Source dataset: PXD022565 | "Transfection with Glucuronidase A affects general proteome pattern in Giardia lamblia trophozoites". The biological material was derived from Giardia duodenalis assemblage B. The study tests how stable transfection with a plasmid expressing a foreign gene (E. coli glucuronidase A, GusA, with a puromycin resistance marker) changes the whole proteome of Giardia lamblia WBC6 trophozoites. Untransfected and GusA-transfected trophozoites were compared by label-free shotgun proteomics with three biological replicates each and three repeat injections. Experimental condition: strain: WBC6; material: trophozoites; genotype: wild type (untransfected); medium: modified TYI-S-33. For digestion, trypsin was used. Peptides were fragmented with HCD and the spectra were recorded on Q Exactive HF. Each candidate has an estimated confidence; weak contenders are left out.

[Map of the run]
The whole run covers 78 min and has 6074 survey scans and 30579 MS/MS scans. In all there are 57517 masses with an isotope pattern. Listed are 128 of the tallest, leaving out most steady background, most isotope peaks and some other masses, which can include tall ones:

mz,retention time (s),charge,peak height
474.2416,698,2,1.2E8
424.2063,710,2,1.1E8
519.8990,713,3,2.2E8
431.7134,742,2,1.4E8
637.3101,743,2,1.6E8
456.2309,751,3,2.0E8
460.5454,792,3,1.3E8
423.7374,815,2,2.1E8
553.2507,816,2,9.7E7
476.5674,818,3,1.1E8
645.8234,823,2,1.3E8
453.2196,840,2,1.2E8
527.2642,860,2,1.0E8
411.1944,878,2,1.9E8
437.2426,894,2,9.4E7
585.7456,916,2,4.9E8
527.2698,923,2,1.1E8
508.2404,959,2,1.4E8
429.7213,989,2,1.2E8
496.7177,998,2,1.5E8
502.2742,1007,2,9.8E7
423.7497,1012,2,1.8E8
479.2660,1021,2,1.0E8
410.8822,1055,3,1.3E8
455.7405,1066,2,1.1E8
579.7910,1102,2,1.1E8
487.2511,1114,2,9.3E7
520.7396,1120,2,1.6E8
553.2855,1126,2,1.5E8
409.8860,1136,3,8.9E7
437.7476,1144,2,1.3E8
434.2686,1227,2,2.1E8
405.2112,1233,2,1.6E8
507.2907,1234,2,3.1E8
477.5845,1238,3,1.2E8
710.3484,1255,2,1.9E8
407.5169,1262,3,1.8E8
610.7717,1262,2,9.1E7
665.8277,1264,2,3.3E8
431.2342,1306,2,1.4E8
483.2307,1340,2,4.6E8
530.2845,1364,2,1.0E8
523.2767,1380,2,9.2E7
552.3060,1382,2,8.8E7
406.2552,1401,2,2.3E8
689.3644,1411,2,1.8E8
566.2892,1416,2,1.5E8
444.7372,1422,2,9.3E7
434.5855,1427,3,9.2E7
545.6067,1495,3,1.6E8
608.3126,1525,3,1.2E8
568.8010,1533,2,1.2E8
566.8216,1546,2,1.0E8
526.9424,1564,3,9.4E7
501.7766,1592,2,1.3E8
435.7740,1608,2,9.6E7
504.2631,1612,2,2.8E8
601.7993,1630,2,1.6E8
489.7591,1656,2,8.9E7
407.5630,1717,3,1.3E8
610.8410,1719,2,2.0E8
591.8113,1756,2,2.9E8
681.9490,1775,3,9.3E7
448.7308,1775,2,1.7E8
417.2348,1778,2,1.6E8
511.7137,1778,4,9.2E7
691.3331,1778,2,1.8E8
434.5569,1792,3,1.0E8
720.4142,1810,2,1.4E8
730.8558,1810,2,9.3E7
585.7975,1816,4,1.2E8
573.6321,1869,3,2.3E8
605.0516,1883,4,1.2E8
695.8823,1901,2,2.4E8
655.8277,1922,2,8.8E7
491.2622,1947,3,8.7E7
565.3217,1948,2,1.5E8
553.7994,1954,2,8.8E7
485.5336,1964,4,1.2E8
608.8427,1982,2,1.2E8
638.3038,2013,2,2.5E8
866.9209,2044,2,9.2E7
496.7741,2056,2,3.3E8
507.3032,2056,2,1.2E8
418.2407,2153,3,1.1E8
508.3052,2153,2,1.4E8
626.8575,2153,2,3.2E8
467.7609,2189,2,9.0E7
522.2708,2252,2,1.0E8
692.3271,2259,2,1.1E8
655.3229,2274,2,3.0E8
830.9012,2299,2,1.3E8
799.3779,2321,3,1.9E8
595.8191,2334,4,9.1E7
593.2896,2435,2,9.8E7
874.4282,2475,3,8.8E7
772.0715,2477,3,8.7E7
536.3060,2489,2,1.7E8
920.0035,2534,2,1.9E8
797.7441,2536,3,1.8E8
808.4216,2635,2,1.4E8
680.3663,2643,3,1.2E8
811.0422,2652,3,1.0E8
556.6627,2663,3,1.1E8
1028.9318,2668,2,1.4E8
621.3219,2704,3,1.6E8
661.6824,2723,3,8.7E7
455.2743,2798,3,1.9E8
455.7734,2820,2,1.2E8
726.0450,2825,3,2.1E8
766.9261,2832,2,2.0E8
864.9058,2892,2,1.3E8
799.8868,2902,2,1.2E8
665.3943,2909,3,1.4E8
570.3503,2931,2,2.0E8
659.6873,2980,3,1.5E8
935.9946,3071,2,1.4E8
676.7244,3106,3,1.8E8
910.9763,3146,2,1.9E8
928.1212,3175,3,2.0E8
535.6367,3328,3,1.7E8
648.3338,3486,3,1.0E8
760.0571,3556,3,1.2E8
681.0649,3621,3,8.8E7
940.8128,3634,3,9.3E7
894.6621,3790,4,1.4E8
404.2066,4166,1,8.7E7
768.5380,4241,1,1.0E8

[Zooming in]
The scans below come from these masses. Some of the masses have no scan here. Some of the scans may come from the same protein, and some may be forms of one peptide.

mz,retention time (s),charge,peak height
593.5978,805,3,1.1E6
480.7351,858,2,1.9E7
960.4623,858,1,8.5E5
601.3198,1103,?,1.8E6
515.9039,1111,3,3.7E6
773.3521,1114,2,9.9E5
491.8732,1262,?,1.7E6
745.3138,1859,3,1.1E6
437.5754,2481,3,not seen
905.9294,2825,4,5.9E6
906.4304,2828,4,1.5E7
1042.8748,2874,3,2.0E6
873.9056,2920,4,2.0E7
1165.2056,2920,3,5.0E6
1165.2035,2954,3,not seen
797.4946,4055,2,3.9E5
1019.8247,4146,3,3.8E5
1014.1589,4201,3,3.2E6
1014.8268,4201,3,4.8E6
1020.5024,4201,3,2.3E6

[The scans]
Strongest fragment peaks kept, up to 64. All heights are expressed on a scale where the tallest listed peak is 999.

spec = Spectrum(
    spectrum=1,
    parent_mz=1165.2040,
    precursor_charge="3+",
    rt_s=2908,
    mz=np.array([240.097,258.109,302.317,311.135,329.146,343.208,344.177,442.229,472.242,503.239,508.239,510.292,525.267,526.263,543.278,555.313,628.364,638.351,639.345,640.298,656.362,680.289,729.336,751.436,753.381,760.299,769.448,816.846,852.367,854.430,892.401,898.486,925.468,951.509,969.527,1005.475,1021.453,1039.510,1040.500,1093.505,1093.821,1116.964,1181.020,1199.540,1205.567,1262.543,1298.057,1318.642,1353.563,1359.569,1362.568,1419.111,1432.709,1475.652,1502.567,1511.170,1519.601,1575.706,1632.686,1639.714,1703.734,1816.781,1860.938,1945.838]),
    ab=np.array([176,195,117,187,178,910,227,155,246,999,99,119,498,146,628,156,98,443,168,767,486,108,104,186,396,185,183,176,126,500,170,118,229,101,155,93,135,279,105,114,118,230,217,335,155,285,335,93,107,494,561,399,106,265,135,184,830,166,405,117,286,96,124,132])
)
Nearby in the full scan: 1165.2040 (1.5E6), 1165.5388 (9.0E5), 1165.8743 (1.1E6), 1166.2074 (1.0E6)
Ranked matches:
* TIEQALIEAYKGDDELALC[Carbamidomethyl]C[Carbamidomethyl]C[Carbamidomethyl]NATLHC[Carbamidomethyl]PAR via the M+1 peak 75%
* TIEQAIIEAYKGDDELALC[Carbamidomethyl]C[Carbamidomethyl]C[Carbamidomethyl]NATLHC[Carbamidomethyl]PAR via the M+1 peak 20%
These differ only by I and L, which have the same mass.
Protein: Alpha-7.2 giardin (QR46_4330, A0A132NNN3)
Peak labels under the best match: 503.24 y4, 343.21 y3, 1519.60 y12, 640.30 y5, 543.28 b5, 1362.57 y23^2, 854.43 y7, 525.27 b5-H2O, 1359.57 y11, 656.36 b6, 638.35 b6-H2O, 1632.69 y13, 1419.11 y24^2, 753.38 y6, 1199.54 y10, 1298.06 y22^2, 1703.73 y14, 1262.54 y21^2, 1039.51 y9, 1475.65 y25^2, 472.24 b4, 1116.96 y19^2, 925.47 y8, 344.18 b3, 1181.02 y20^2, 258.11 int(EQ), 311.14 int(EQA-H2O), 751.44 b7-H2O, 760.30 y12^2, 1511.17 y26^2, 769.45 b7, 329.15 int(EQA), 240.10 int(EQ-H2O), 816.85 y13^2, 639.35 b6-NH3, 1575.71 b27^2, 969.53 b9, 442.23 int(IEQA), 1502.57 y12-NH3, 1945.84 y16, 852.37 y14^2, 1860.94 b17, 898.49 b8, 1639.71 y28^2, 680.29 y11^2, 1353.56 y23-H2O^2, 1432.71 b13, 951.51 b9-H2O, 628.36 a6, 1816.78 y15

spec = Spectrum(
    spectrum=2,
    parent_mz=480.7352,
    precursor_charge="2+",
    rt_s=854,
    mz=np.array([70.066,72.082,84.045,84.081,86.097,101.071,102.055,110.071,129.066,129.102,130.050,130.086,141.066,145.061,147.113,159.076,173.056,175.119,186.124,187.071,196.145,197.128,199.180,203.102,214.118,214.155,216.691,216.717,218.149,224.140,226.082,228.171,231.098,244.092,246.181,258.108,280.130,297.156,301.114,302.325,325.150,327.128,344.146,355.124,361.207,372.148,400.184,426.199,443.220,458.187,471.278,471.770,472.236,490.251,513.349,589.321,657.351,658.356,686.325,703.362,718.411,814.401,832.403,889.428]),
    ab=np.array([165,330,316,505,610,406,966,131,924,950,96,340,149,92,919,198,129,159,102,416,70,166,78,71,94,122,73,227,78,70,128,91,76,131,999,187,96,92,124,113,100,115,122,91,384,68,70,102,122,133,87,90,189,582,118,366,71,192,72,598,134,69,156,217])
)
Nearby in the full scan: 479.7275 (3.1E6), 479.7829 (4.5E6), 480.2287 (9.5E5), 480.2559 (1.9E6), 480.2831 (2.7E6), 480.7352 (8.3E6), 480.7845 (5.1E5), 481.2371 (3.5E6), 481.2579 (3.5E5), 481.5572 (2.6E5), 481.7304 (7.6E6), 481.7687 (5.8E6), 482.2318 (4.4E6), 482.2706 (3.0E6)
Ranked matches:
* AGENVEDVK 99%
Peak labels: 246.18 y2, 102.06 immonium E, 129.10 y1-H2O, 129.07 b2, 147.11 y1, 703.36 y6, 490.25 y4, 84.08 immonium K-NH3, 187.07 int(GE), 101.07 a2, 361.21 y3, 589.32 y5, 130.09 y1-NH3, 72.08 immonium V, 84.05 immonium E-H2O, 889.43 y8, 159.08 int(GE-CO), 472.24 y4-H2O, 258.11 b3, 832.40 y7, 458.19 int(NVED), 244.09 int(EN), 226.08 int(EN-H2O), 301.11 int(GEN), 344.15 int(VED), 186.12 int(NV-CO), 214.12 int(NV), 355.12 b4-NH3, 228.17 y2-H2O, 400.18 int(GENV), 814.40 y7-H2O, 372.15 b4

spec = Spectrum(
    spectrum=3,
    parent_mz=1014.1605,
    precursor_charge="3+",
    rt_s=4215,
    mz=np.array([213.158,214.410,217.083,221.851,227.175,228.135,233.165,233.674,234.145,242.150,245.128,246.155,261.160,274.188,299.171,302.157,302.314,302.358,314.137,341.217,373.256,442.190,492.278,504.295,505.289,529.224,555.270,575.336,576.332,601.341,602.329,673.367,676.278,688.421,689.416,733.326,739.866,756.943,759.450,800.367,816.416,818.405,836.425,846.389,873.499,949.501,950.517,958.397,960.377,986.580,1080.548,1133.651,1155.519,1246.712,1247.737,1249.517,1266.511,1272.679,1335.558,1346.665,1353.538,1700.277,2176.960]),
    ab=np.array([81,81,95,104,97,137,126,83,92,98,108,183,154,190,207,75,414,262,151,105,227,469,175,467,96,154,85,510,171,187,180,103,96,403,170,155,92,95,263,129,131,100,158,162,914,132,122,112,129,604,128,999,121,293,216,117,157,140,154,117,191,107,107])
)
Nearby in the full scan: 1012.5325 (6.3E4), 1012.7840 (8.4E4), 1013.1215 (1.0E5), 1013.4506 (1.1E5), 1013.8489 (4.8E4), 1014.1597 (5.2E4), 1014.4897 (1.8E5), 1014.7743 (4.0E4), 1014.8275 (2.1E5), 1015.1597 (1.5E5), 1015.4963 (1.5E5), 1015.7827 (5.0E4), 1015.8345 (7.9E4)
Ranked matches:
* LISSC[Carbamidomethyl]DGLC[Carbamidomethyl]MESPSEQLFLNALAMVVR 99%
Peak labels: 1133.65 y10, 873.50 y8, 986.58 y9, 575.34 y5, 442.19 int(PSEQ), 504.30 y4, 688.42 y6, 1246.71 y11, 759.45 y7, 373.26 y3, 299.17 int(LNA), 1353.54 b12, 274.19 y2, 846.39 b8, 1266.51 b11, 733.33 b7, 261.16 int(LF), 1335.56 b12-H2O, 314.14 int(ESP), 228.14 int(LN), 233.17 int(LF-CO), 818.41 a8, 242.15 int(QL), 227.18 b2, 217.08 int(ES)

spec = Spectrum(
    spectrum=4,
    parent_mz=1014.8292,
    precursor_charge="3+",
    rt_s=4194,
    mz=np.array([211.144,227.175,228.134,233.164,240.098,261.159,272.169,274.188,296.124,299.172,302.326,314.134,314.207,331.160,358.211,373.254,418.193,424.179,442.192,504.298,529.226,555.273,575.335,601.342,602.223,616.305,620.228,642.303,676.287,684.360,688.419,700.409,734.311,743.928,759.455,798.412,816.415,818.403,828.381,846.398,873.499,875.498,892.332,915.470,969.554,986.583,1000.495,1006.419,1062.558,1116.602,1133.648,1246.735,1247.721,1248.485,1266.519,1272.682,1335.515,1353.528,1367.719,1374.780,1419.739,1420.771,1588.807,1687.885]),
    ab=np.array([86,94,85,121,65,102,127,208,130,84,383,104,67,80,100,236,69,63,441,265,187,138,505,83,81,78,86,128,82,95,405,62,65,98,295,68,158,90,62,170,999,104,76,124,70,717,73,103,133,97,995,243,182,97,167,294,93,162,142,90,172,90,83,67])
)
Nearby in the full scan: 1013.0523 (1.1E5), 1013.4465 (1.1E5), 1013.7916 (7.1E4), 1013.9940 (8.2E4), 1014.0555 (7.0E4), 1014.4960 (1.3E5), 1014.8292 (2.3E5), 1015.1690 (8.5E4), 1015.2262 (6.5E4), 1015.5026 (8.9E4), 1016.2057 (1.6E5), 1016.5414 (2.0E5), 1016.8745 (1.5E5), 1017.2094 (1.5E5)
Ranked matches:
* LISSC[Carbamidomethyl]DGLC[Carbamidomethyl]MESPSEQLFLNALAMVVR via the M+2 peak 99%
Peak labels: 873.50 y8, 1133.65 y10, 986.58 y9, 575.34 y5, 442.19 int(PSEQ), 688.42 y6, 759.46 y7, 504.30 y4, 1246.74 y11, 373.25 y3, 274.19 y2, 846.40 b8, 1266.52 b11, 1353.53 b12, 555.27 int(PSEQL), 296.12 int(ESP-H2O), 233.16 int(LF-CO), 314.13 int(ESP), 1006.42 b9, 261.16 int(LF), 1248.49 b11-H2O, 227.18 b2, 1374.78 y12, 818.40 a8, 228.13 int(LN), 299.17 int(LNA), 676.29 b6, 969.55 y9-NH3, 314.21 b3, 828.38 b8-H2O

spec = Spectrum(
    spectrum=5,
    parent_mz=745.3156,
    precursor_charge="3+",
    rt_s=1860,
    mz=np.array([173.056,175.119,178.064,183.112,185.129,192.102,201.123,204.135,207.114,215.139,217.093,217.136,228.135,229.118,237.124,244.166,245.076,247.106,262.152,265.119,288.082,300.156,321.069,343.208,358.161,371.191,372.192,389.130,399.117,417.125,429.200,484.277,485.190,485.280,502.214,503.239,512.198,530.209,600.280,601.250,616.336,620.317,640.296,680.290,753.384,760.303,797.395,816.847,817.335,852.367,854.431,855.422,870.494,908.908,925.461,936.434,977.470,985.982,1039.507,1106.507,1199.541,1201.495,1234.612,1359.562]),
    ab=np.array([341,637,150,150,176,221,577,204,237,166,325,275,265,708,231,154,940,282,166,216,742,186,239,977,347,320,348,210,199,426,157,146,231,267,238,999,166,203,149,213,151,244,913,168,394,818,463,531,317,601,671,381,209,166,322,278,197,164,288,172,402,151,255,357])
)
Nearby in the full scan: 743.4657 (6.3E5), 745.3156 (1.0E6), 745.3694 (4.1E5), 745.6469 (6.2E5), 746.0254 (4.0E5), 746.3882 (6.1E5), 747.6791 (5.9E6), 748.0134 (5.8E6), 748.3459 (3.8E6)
Ranked matches:
* GDDELALC[Carbamidomethyl]C[Carbamidomethyl]C[Carbamidomethyl]NATLHC[Carbamidomethyl]PAR via the M+1 peak 99%
Protein: Alpha-7.2 giardin (QR46_4330, A0A132NNN3)
Peak labels: 503.24 y4, 343.21 y3, 245.08 int(DE), 640.30 y5, 760.30 y12^2, 288.08 b3, 854.43 y7, 175.12 y1, 852.37 y14^2, 816.85 y13^2, 417.13 b4, 1199.54 y10, 753.38 y6, 1359.56 y11, 358.16 int(DEL), 173.06 b2, 925.46 y8, 1039.51 y9, 321.07 int(C[Carbamidomethyl]C[Carbamidomethyl]), 502.21 a5, 601.25 b6, 389.13 a4, 530.21 b5, 399.12 b4-H2O, 185.13 int(LA), 680.29 y11^2, 215.14 int(TL), 512.20 b5-H2O, 908.91 y15^2, 429.20 int(DELA), 600.28 y10^2

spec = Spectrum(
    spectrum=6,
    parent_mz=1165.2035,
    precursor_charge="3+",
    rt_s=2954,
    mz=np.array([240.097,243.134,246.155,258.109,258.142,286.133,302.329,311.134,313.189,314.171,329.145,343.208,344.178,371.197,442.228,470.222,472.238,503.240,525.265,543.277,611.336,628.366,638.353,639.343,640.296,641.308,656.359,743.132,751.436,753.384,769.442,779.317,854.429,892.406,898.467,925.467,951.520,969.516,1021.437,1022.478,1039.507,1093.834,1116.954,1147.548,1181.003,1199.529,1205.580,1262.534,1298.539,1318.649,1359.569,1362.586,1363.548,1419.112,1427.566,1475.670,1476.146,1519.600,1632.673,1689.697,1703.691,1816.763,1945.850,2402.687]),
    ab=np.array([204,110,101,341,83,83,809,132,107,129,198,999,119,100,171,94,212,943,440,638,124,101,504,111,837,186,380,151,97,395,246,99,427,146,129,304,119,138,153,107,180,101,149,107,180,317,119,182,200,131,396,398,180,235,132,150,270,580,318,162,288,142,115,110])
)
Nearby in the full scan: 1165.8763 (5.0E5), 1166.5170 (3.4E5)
Ranked matches:
* TIEQALIEAYKGDDELALC[Carbamidomethyl]C[Carbamidomethyl]C[Carbamidomethyl]NATLHC[Carbamidomethyl]PAR via the M+1 peak 75%
* TIEQAIIEAYKGDDELALC[Carbamidomethyl]C[Carbamidomethyl]C[Carbamidomethyl]NATLHC[Carbamidomethyl]PAR via the M+1 peak 20%
These differ only by I and L, which have the same mass.
Protein: Alpha-7.2 giardin (QR46_4330, A0A132NNN3)
Peak labels under the best match: 343.21 y3, 503.24 y4, 640.30 y5, 543.28 b5, 1519.60 y12, 638.35 b6-H2O, 525.27 b5-H2O, 854.43 y7, 1362.59 y23^2, 1359.57 y11, 753.38 y6, 656.36 b6, 258.11 int(EQ), 1632.67 y13, 1199.53 y10, 925.47 y8, 1703.69 y14, 769.44 b7, 1419.11 y24^2, 472.24 b4, 240.10 int(EQ-H2O), 329.15 int(EQA), 1262.53 y21^2, 1039.51 y9, 1181.00 y20^2, 442.23 int(IEQA), 1475.67 y25^2, 1116.95 y19^2, 969.52 b9, 311.13 int(EQA-H2O), 314.17 int(IEA), 344.18 b3, 951.52 b9-H2O, 1945.85 y16, 639.34 b6-NH3, 243.13 int(IE), 1147.55 b20^2, 1022.48 y9-NH3, 628.37 a6, 246.16 y2, 751.44 b7-H2O

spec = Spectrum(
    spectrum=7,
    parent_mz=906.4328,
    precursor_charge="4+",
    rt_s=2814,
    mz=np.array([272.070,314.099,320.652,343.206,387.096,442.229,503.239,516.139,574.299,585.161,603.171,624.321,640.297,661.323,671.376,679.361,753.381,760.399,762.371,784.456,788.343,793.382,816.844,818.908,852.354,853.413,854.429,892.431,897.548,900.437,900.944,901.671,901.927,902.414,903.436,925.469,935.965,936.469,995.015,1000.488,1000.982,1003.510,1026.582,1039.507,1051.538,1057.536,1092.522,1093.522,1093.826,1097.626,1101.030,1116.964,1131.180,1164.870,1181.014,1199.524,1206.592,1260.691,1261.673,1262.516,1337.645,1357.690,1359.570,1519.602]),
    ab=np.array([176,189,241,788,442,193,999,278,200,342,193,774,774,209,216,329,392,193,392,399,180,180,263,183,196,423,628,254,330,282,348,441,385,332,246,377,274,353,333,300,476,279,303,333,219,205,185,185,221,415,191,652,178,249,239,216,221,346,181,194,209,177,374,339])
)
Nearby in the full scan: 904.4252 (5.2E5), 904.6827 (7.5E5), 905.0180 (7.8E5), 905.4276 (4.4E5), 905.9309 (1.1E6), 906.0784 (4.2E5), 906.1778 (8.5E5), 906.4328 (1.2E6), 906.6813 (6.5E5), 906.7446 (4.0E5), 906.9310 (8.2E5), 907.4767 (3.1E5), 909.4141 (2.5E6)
Ranked matches:
* KTIEQALIEAYKGDDELALC[Carbamidomethyl]C[Carbamidomethyl]C[Carbamidomethyl]NATLHC[Carbamidomethyl]PAR via the M+2 peak 75%
* KTIEQAIIEAYKGDDELALC[Carbamidomethyl]C[Carbamidomethyl]C[Carbamidomethyl]NATLHC[Carbamidomethyl]PAR via the M+2 peak 20%
These differ only by I and L, which have the same mass.
Protein: Alpha-7.2 giardin (QR46_4330, A0A132NNN3)
Peak labels under the best match: 503.24 y4, 343.21 y3, 640.30 y5, 1116.96 y19^2, 854.43 y7, 901.67 precursor-NH3^4, 1097.63 b10, 784.46 b7, 753.38 y6, 901.93 precursor-NH3^4 M+1, 925.47 y8, 1359.57 y11, 1260.69 b11, 1519.60 y12, 1039.51 y9, 995.02 b18^2, 897.55 b8, 1026.58 b9, 816.84 y13^2, 1164.87 y30^3, 320.65 y5^2, 1181.01 y20^2, 671.38 b6, 1199.52 y10, 852.35 y14^2, 442.23 int(IEQA), 1131.18 y29^3

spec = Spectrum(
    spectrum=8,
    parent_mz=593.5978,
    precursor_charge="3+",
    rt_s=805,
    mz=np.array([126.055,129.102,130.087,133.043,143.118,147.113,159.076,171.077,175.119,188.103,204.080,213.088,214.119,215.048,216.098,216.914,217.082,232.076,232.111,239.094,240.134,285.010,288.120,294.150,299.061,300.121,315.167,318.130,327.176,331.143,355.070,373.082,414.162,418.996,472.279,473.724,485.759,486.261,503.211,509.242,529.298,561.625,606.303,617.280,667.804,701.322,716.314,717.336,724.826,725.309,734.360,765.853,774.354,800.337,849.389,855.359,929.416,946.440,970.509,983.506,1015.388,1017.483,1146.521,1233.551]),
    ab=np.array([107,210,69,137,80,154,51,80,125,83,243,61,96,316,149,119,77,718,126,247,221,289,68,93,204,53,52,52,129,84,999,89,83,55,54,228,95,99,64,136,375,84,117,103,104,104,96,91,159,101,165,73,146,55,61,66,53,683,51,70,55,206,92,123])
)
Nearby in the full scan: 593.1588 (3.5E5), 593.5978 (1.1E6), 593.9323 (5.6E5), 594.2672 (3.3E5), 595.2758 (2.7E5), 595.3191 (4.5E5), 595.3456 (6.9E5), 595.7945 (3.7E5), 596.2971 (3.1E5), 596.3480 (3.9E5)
Ranked matches:
* AC[Carbamidomethyl]VNTSEAPDQGNC[Carbamidomethyl]KK 99%
Peak labels: 232.08 b2, 946.44 y8, 204.08 a2, 473.72 y8^2, 129.10 y1-H2O, 1017.48 y9, 734.36 y6, 724.83 y13^2, 147.11 y1, 216.10 int(NT), 774.35 y14^2, 133.04 immonium C(cam), 509.24 y9^2, 1233.55 y11, 606.30 y5, 667.80 y12^2, 617.28 y11^2, 716.31 y13-NH3^2, 214.12 int(VN), 1146.52 y10, 717.34 y6-NH3, 331.14 b3, 188.10 int(NT-CO), 217.08 int(SE), 765.85 y14-NH3^2, 130.09 y1-NH3, 288.12 int(SEA), 849.39 y7, 213.09 int(PD), 929.42 y8-NH3, 300.12 int(TSE-H2O), 315.17 int(VNT), 318.13 int(TSE)

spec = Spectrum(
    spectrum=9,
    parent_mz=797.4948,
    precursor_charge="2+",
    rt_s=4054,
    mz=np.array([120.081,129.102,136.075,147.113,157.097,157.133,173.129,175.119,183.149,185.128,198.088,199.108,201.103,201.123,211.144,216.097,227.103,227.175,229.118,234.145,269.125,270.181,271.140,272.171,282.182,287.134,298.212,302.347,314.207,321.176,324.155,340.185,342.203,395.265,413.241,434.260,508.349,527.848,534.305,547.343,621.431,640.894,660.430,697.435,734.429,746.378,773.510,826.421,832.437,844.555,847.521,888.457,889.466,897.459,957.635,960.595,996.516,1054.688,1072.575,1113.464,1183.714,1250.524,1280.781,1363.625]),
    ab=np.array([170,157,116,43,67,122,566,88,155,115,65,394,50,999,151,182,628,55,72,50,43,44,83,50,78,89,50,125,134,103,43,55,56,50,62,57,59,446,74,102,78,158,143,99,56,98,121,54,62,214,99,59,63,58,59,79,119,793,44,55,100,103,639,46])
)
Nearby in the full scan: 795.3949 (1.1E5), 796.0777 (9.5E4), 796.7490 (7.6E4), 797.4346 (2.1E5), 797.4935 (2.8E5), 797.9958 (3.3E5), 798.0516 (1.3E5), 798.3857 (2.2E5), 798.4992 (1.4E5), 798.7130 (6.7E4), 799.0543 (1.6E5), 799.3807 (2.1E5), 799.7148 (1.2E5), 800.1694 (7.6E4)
Ranked matches:
* SLLPEPLALLLLSSK 99%
Peak labels: 201.12 b2, 1054.69 y10, 1280.78 y12, 227.10 int(PE), 173.13 a2, 527.85 y10^2, 199.11 int(PE-CO), 844.56 y8, 640.89 y12^2, 129.10 y1-H2O, 183.15 int(LP-CO), 211.14 int(LP), 660.43 y6, 314.21 b3, 157.13 int(LA-CO), 773.51 y7, 185.13 int(LA), 321.18 y3, 547.34 y5, 697.44 y13^2, 621.43 int(PLALLL), 282.18 int(PLA), 957.64 y9, 508.35 int(PLALL), 434.26 y4, 340.19 int(LPE), 227.18 int(LL), 234.15 y2, 298.21 int(LAL), 395.27 int(PLAL), 147.11 y1, 324.16 int(PEP)
Likely interfering peptide: ATGEFITSLIGNIALAAPDYVPR, charge 3, m/z 797.10; its peaks: 175.12 y1, 272.17 y2, 534.31 y4, 746.38 y6, 888.46 y8, 1072.58 y10

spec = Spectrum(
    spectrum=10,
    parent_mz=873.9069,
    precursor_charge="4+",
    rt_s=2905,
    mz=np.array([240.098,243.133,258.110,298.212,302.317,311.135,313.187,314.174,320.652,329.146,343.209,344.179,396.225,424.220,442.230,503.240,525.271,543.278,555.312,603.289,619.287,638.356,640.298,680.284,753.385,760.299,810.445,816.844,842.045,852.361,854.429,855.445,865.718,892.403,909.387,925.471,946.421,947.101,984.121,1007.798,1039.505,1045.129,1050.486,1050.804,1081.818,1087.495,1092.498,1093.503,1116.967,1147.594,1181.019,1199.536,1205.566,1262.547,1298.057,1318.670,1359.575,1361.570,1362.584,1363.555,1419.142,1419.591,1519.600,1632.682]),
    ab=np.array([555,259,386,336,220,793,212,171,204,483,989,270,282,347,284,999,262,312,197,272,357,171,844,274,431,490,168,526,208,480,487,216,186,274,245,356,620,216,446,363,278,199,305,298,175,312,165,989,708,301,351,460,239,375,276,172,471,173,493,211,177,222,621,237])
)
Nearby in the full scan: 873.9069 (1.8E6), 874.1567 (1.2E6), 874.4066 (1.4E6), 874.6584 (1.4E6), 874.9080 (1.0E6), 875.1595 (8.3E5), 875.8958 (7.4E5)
Ranked matches:
* TIEQAIIEAYKGDDELALC[Carbamidomethyl]C[Carbamidomethyl]C[Carbamidomethyl]NATLHC[Carbamidomethyl]PAR 50%
* TIEQALIEAYKGDDELALC[Carbamidomethyl]C[Carbamidomethyl]C[Carbamidomethyl]NATLHC[Carbamidomethyl]PAR 50%
These differ only by I and L, which have the same mass.
Protein: Alpha-7.2 giardin (QR46_4330, A0A132NNN3)
Peak labels under the best match: 503.24 y4, 343.21 y3, 1093.50 y28^3, 640.30 y5, 311.14 int(EQA-H2O), 1116.97 y19^2, 1519.60 y12, 946.42 y24^3, 240.10 int(EQ-H2O), 816.84 y13^2, 1362.58 y23^2, 760.30 y12^2, 854.43 y7, 329.15 int(EQA), 852.36 y14^2, 1359.58 y11, 1199.54 y10, 984.12 y25^3, 753.39 y6, 258.11 int(EQ), 1262.55 y21^2, 1007.80 y26^3, 925.47 y8, 1181.02 y20^2, 298.21 int(AII), 543.28 b5, 1050.49 y27^3, 1050.80 b27^3, 442.23 int(IEQA), 1039.51 y9, 1298.06 y22^2, 680.28 y11^2, 344.18 b3, 525.27 b5-H2O, 243.13 int(IE), 1632.68 y13, 313.19 int(QAI), 842.05 y21^3, 320.65 y5^2, 865.72 y22^3, 1419.14 y24^2, 638.36 b6-H2O

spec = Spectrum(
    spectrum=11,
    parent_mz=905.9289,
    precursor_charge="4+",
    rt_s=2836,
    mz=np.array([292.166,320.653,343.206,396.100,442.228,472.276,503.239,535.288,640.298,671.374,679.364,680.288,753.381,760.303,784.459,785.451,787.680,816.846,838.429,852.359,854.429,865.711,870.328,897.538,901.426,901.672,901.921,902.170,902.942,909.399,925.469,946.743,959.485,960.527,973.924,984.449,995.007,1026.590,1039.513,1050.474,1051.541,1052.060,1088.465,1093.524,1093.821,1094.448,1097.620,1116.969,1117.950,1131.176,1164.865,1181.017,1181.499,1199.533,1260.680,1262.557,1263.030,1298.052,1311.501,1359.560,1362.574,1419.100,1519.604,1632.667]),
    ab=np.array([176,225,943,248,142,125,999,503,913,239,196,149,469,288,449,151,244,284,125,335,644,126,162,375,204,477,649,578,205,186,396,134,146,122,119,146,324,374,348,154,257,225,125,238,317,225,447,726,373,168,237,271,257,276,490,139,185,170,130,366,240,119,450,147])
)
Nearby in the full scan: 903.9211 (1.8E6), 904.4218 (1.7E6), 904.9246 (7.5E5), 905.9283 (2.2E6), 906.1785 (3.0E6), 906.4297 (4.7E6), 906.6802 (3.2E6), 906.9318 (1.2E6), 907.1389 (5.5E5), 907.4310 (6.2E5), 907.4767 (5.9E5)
Ranked matches:
* KTIEQAIIEAYKGDDELALC[Carbamidomethyl]C[Carbamidomethyl]C[Carbamidomethyl]NATLHC[Carbamidomethyl]PAR 50%
* KTIEQALIEAYKGDDELALC[Carbamidomethyl]C[Carbamidomethyl]C[Carbamidomethyl]NATLHC[Carbamidomethyl]PAR 50%
These differ only by I and L, which have the same mass.
Protein: Alpha-7.2 giardin (QR46_4330, A0A132NNN3)
Peak labels under the best match: 503.24 y4, 343.21 y3, 640.30 y5, 1116.97 y19^2, 901.92 precursor-NH3^4 M+1, 854.43 y7, 902.17 precursor-NH3^4 M+2, 1260.68 b11, 901.67 precursor-NH3^4, 753.38 y6, 1519.60 y12, 784.46 b7, 1097.62 b10, 925.47 y8, 897.54 b8, 1026.59 b9, 1359.56 y11, 1039.51 y9, 852.36 y14^2, 995.01 b18^2, 760.30 y12^2, 816.85 y13^2, 1199.53 y10, 1181.02 y20^2, 1051.54 b19^2, 787.68 y20^3, 1362.57 y23^2, 671.37 b6, 1093.52 b28^3, 1164.87 y30^3, 320.65 y5^2, 902.94 b16^2, 901.43 precursor-H2O^4, 292.17 int(YK), 1298.05 y22^2, 1131.18 y29^3, 1050.47 y27^3, 680.29 y11^2, 1632.67 y13, 959.49 b17^2, 442.23 int(IEQA), 1262.56 y21^2, 865.71 y22^3, 838.43 b15^2, 472.28 b4, 1088.47 y18^2, 1419.10 y24^2

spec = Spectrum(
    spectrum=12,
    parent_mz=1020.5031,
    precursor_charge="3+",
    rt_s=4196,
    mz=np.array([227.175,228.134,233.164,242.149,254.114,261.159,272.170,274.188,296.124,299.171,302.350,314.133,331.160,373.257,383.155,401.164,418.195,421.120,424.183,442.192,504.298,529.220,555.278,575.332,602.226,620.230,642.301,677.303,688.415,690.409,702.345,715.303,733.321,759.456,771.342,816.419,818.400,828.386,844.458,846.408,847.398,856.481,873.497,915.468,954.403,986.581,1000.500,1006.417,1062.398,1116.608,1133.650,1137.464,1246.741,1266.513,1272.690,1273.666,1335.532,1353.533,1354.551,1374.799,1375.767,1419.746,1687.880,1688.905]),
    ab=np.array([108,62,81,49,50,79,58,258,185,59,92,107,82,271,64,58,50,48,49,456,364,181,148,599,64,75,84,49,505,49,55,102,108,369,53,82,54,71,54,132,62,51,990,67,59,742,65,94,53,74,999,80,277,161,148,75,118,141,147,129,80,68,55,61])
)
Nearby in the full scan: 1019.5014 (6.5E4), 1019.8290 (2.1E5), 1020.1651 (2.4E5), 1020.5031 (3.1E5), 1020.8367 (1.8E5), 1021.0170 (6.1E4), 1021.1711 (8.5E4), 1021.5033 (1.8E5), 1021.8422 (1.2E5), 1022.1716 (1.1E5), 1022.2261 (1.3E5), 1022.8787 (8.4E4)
Ranked matches:
* LISSC[Carbamidomethyl]DGLC[Carbamidomethyl]M[Oxidation]ESPSEQLFLNALAMVVR via the M+3 peak 85%
* LISSC[Carbamidomethyl]DGLC[Carbamidomethyl]MESP[Oxidation]SEQLFLNALAMVVR via the M+3 peak 5%
The doubt is over which residue is modified.
Peak labels under the best match: 1133.65 y10, 873.50 y8, 986.58 y9, 575.33 y5, 688.42 y6, 442.19 int(PSEQ), 759.46 y7, 504.30 y4, 1246.74 y11, 373.26 y3, 274.19 y2, 296.12 int(ESP-H2O), 555.28 int(PSEQL), 846.41 b8, 1374.80 y12, 227.18 b2, 733.32 b7, 314.13 int(ESP), 715.30 b7-H2O, 233.16 int(LF-CO), 261.16 int(LF), 1116.61 y10-NH3, 828.39 b8-H2O, 228.13 int(LN), 299.17 int(LNA), 401.16 int(ESPS), 702.35 int(PSEQLF), 844.46 y15^2, 856.48 y8-NH3, 242.15 int(QL)

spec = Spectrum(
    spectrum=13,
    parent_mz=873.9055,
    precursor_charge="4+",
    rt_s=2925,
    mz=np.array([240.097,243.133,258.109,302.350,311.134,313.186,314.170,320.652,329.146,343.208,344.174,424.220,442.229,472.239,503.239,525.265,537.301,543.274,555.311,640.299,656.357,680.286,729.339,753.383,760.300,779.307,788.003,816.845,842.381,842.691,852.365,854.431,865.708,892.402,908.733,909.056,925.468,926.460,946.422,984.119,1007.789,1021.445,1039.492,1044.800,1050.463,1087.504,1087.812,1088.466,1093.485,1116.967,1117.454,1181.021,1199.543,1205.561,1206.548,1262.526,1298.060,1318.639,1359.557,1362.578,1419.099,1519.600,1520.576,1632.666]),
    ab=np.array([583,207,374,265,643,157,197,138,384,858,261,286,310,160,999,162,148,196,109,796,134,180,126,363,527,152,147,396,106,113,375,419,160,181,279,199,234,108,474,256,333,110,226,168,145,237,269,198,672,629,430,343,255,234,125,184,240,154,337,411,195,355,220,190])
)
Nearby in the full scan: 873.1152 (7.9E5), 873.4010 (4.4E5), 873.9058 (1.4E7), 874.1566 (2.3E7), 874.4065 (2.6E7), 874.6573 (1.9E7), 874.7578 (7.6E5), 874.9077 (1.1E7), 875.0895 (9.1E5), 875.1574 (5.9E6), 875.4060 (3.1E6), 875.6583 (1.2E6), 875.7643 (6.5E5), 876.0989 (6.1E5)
Ranked matches:
* TIEQAIIEAYKGDDELALC[Carbamidomethyl]C[Carbamidomethyl]C[Carbamidomethyl]NATLHC[Carbamidomethyl]PAR 50%
* TIEQALIEAYKGDDELALC[Carbamidomethyl]C[Carbamidomethyl]C[Carbamidomethyl]NATLHC[Carbamidomethyl]PAR 50%
These differ only by I and L, which have the same mass.
Protein: Alpha-7.2 giardin (QR46_4330, A0A132NNN3)
Peak labels under the best match: 503.24 y4, 343.21 y3, 640.30 y5, 1093.49 y28^3, 311.13 int(EQA-H2O), 1116.97 y19^2, 240.10 int(EQ-H2O), 760.30 y12^2, 946.42 y24^3, 854.43 y7, 1362.58 y23^2, 816.85 y13^2, 329.15 int(EQA), 852.37 y14^2, 258.11 int(EQ), 753.38 y6, 1519.60 y12, 1181.02 y20^2, 1359.56 y11, 1007.79 y26^3, 442.23 int(IEQA), 908.73 y23^3, 984.12 y25^3, 1199.54 y10, 1298.06 y22^2, 925.47 y8, 1039.49 y9, 243.13 int(IE), 1088.47 y18^2, 314.17 int(IEA), 543.27 b5, 1419.10 y24^2, 1632.67 y13, 1262.53 y21^2, 680.29 y11^2, 525.27 b5-H2O, 472.24 b4, 865.71 y22^3, 313.19 int(QAI), 1050.46 y27^3, 320.65 y5^2, 656.36 b6

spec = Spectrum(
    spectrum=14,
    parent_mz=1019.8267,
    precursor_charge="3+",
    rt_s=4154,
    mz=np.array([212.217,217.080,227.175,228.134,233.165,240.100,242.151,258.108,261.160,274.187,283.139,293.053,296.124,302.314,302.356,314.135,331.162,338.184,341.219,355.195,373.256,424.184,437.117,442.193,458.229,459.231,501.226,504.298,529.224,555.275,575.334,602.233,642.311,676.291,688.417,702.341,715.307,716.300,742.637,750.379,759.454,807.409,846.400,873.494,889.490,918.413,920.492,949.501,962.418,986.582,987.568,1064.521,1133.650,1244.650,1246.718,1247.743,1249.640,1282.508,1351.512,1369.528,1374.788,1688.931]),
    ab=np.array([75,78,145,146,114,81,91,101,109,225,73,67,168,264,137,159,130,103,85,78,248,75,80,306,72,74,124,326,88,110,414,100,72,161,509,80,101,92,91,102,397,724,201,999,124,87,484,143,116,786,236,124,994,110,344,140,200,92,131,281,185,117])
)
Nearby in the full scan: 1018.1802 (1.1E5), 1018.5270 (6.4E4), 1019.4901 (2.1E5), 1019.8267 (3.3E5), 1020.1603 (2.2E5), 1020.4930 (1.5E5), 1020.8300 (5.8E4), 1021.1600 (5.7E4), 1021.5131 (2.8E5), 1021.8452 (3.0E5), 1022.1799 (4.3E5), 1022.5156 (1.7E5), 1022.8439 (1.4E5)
Ranked matches:
* LISSC[Carbamidomethyl]DGLC[Carbamidomethyl]M[Oxidation]ESPSEQLFLNALAMVVR via the M+1 peak 99%
Peak labels: 873.49 y8, 1133.65 y10, 986.58 y9, 688.42 y6, 575.33 y5, 759.45 y7, 1246.72 y11, 504.30 y4, 442.19 int(PSEQ), 1369.53 b12, 373.26 y3, 274.19 y2, 846.40 b8, 1374.79 y12, 296.12 int(ESP-H2O), 676.29 b6, 314.14 int(ESP), 228.13 int(LN), 227.18 b2, 233.17 int(LF-CO), 555.28 int(PSEQL), 261.16 int(LF), 715.31 b7-H2O, 258.11 int(EQ), 1282.51 b11, 242.15 int(QL), 240.10 int(EQ-H2O), 702.34 int(PSEQLF), 437.12 int(C[Carbamidomethyl]M[Oxidation]E), 217.08 int(ES)

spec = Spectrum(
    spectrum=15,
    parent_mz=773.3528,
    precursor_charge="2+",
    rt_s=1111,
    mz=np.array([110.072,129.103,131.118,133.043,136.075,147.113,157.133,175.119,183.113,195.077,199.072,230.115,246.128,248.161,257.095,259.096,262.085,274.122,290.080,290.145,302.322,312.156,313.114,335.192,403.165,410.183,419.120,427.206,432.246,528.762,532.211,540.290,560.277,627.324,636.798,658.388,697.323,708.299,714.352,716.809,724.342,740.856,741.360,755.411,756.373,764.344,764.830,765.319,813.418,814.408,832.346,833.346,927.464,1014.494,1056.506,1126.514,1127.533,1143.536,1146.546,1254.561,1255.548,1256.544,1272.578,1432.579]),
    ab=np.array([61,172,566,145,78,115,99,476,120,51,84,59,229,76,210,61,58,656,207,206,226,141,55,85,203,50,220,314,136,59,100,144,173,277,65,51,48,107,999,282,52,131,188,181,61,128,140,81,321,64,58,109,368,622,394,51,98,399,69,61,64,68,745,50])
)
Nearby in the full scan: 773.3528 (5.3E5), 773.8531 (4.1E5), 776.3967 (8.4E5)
Ranked matches:
* LC[Carbamidomethyl]EESNVSSLHDR 99%
Peak labels: 714.35 y6, 1272.58 y11, 274.12 b2, 1014.49 y9, 175.12 y1, 1143.54 y10, 927.46 y8, 813.42 y7, 427.21 y3, 716.81 y12^2, 627.32 y5, 246.13 a2, 419.12 int(C[Carbamidomethyl]EE), 290.08 int(C[Carbamidomethyl]E), 290.15 y2, 403.17 b3, 133.04 immonium C(cam), 540.29 y4, 764.83 precursor-NH3^2, 764.34 precursor-H2O^2, 708.30 y12-NH3^2, 532.21 b4, 1256.54 b11, 636.80 y11^2, 1255.55 y11-NH3, 1254.56 y11-H2O, 110.07 immonium H, 832.35 b7, 262.09 int(C[Carbamidomethyl]E-CO), 1126.51 y10-NH3, 410.18 y3-NH3, 697.32 y6-NH3

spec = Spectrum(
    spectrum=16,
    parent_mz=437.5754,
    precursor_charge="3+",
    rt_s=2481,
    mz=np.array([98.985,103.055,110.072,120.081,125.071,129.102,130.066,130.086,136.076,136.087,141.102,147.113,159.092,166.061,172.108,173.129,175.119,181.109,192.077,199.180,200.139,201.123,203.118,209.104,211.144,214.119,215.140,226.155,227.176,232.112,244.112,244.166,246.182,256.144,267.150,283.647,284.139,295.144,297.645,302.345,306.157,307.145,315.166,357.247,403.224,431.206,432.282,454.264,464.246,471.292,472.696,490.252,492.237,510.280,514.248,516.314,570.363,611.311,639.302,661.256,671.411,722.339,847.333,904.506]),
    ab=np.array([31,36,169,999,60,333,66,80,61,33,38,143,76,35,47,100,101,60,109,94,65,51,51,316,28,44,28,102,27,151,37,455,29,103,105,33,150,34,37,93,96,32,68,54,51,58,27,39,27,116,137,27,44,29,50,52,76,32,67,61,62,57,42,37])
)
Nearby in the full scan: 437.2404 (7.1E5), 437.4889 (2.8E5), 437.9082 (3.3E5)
Ranked matches:
* AHPWFTVNLPK via the M+1 peak 90%
Peak labels: 120.08 immonium F, 244.17 y2, 129.10 y1-H2O, 209.10 b2, 110.07 immonium H, 284.14 int(PW), 147.11 y1, 471.29 y4, 256.14 int(PW-CO), 226.16 y2-H2O, 173.13 int(TV-CO), 306.16 b3, 130.09 y1-NH3, 159.09 immonium W, 570.36 y5, 315.17 int(TVN), 639.30 b5, 671.41 y6, 181.11 a2, 431.21 int(PWF), 722.34 b6-H2O, 357.25 y3, 201.12 int(TV), 214.12 int(VN), 492.24 b4, 454.26 y4-NH3, 611.31 a5, 211.14 int(LP)

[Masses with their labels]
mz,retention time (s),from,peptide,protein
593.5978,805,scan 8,AC[Carbamidomethyl]VNTSEAPDQGNC[Carbamidomethyl]KK,-
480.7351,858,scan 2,AGENVEDVK,-
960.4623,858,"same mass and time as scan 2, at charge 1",AGENVEDVK,-
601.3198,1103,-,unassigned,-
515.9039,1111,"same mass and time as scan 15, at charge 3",LC[Carbamidomethyl]EESNVSSLHDR,-
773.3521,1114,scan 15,LC[Carbamidomethyl]EESNVSSLHDR,-
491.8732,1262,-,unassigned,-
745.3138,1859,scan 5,GDDELALC[Carbamidomethyl]C[Carbamidomethyl]C[Carbamidomethyl]NATLHC[Carbamidomethyl]PAR via the M+1 peak,Alpha-7.2 giardin (A0A132NNN3)
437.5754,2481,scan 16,AHPWFTVNLPK via the M+1 peak,-
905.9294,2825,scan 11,KTIEQAIIEAYKGDDELALC[Carbamidomethyl]C[Carbamidomethyl]C[Carbamidomethyl]NATLHC[Carbamidomethyl]PAR (I or L uncertain),Alpha-7.2 giardin (A0A132NNN3)
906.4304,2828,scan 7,KTIEQALIEAYKGDDELALC[Carbamidomethyl]C[Carbamidomethyl]C[Carbamidomethyl]NATLHC[Carbamidomethyl]PAR via the M+2 peak (I or L uncertain),Alpha-7.2 giardin (A0A132NNN3)
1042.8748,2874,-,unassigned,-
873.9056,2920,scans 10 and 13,TIEQAIIEAYKGDDELALC[Carbamidomethyl]C[Carbamidomethyl]C[Carbamidomethyl]NATLHC[Carbamidomethyl]PAR (I or L uncertain),Alpha-7.2 giardin (A0A132NNN3)
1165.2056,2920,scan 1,TIEQALIEAYKGDDELALC[Carbamidomethyl]C[Carbamidomethyl]C[Carbamidomethyl]NATLHC[Carbamidomethyl]PAR via the M+1 peak (I or L uncertain),Alpha-7.2 giardin (A0A132NNN3)
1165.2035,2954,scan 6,TIEQALIEAYKGDDELALC[Carbamidomethyl]C[Carbamidomethyl]C[Carbamidomethyl]NATLHC[Carbamidomethyl]PAR via the M+1 peak (I or L uncertain),Alpha-7.2 giardin (A0A132NNN3)
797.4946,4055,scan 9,SLLPEPLALLLLSSK,-
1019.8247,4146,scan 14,LISSC[Carbamidomethyl]DGLC[Carbamidomethyl]M[Oxidation]ESPSEQLFLNALAMVVR via the M+1 peak,-
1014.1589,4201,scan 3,LISSC[Carbamidomethyl]DGLC[Carbamidomethyl]MESPSEQLFLNALAMVVR,-
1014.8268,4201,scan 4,LISSC[Carbamidomethyl]DGLC[Carbamidomethyl]MESPSEQLFLNALAMVVR via the M+2 peak,-
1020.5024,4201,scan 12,LISSC[Carbamidomethyl]DGLC[Carbamidomethyl]M[Oxidation]ESPSEQLFLNALAMVVR via the M+3 peak (site uncertain),-

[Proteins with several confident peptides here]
- Scans 1, 5, 6, 7, 10, 11 and 13: 5 peptides of Alpha-7.2 giardin (QR46_4330, A0A132NNN3). These scans cover residues 199-229 of its 295 residues.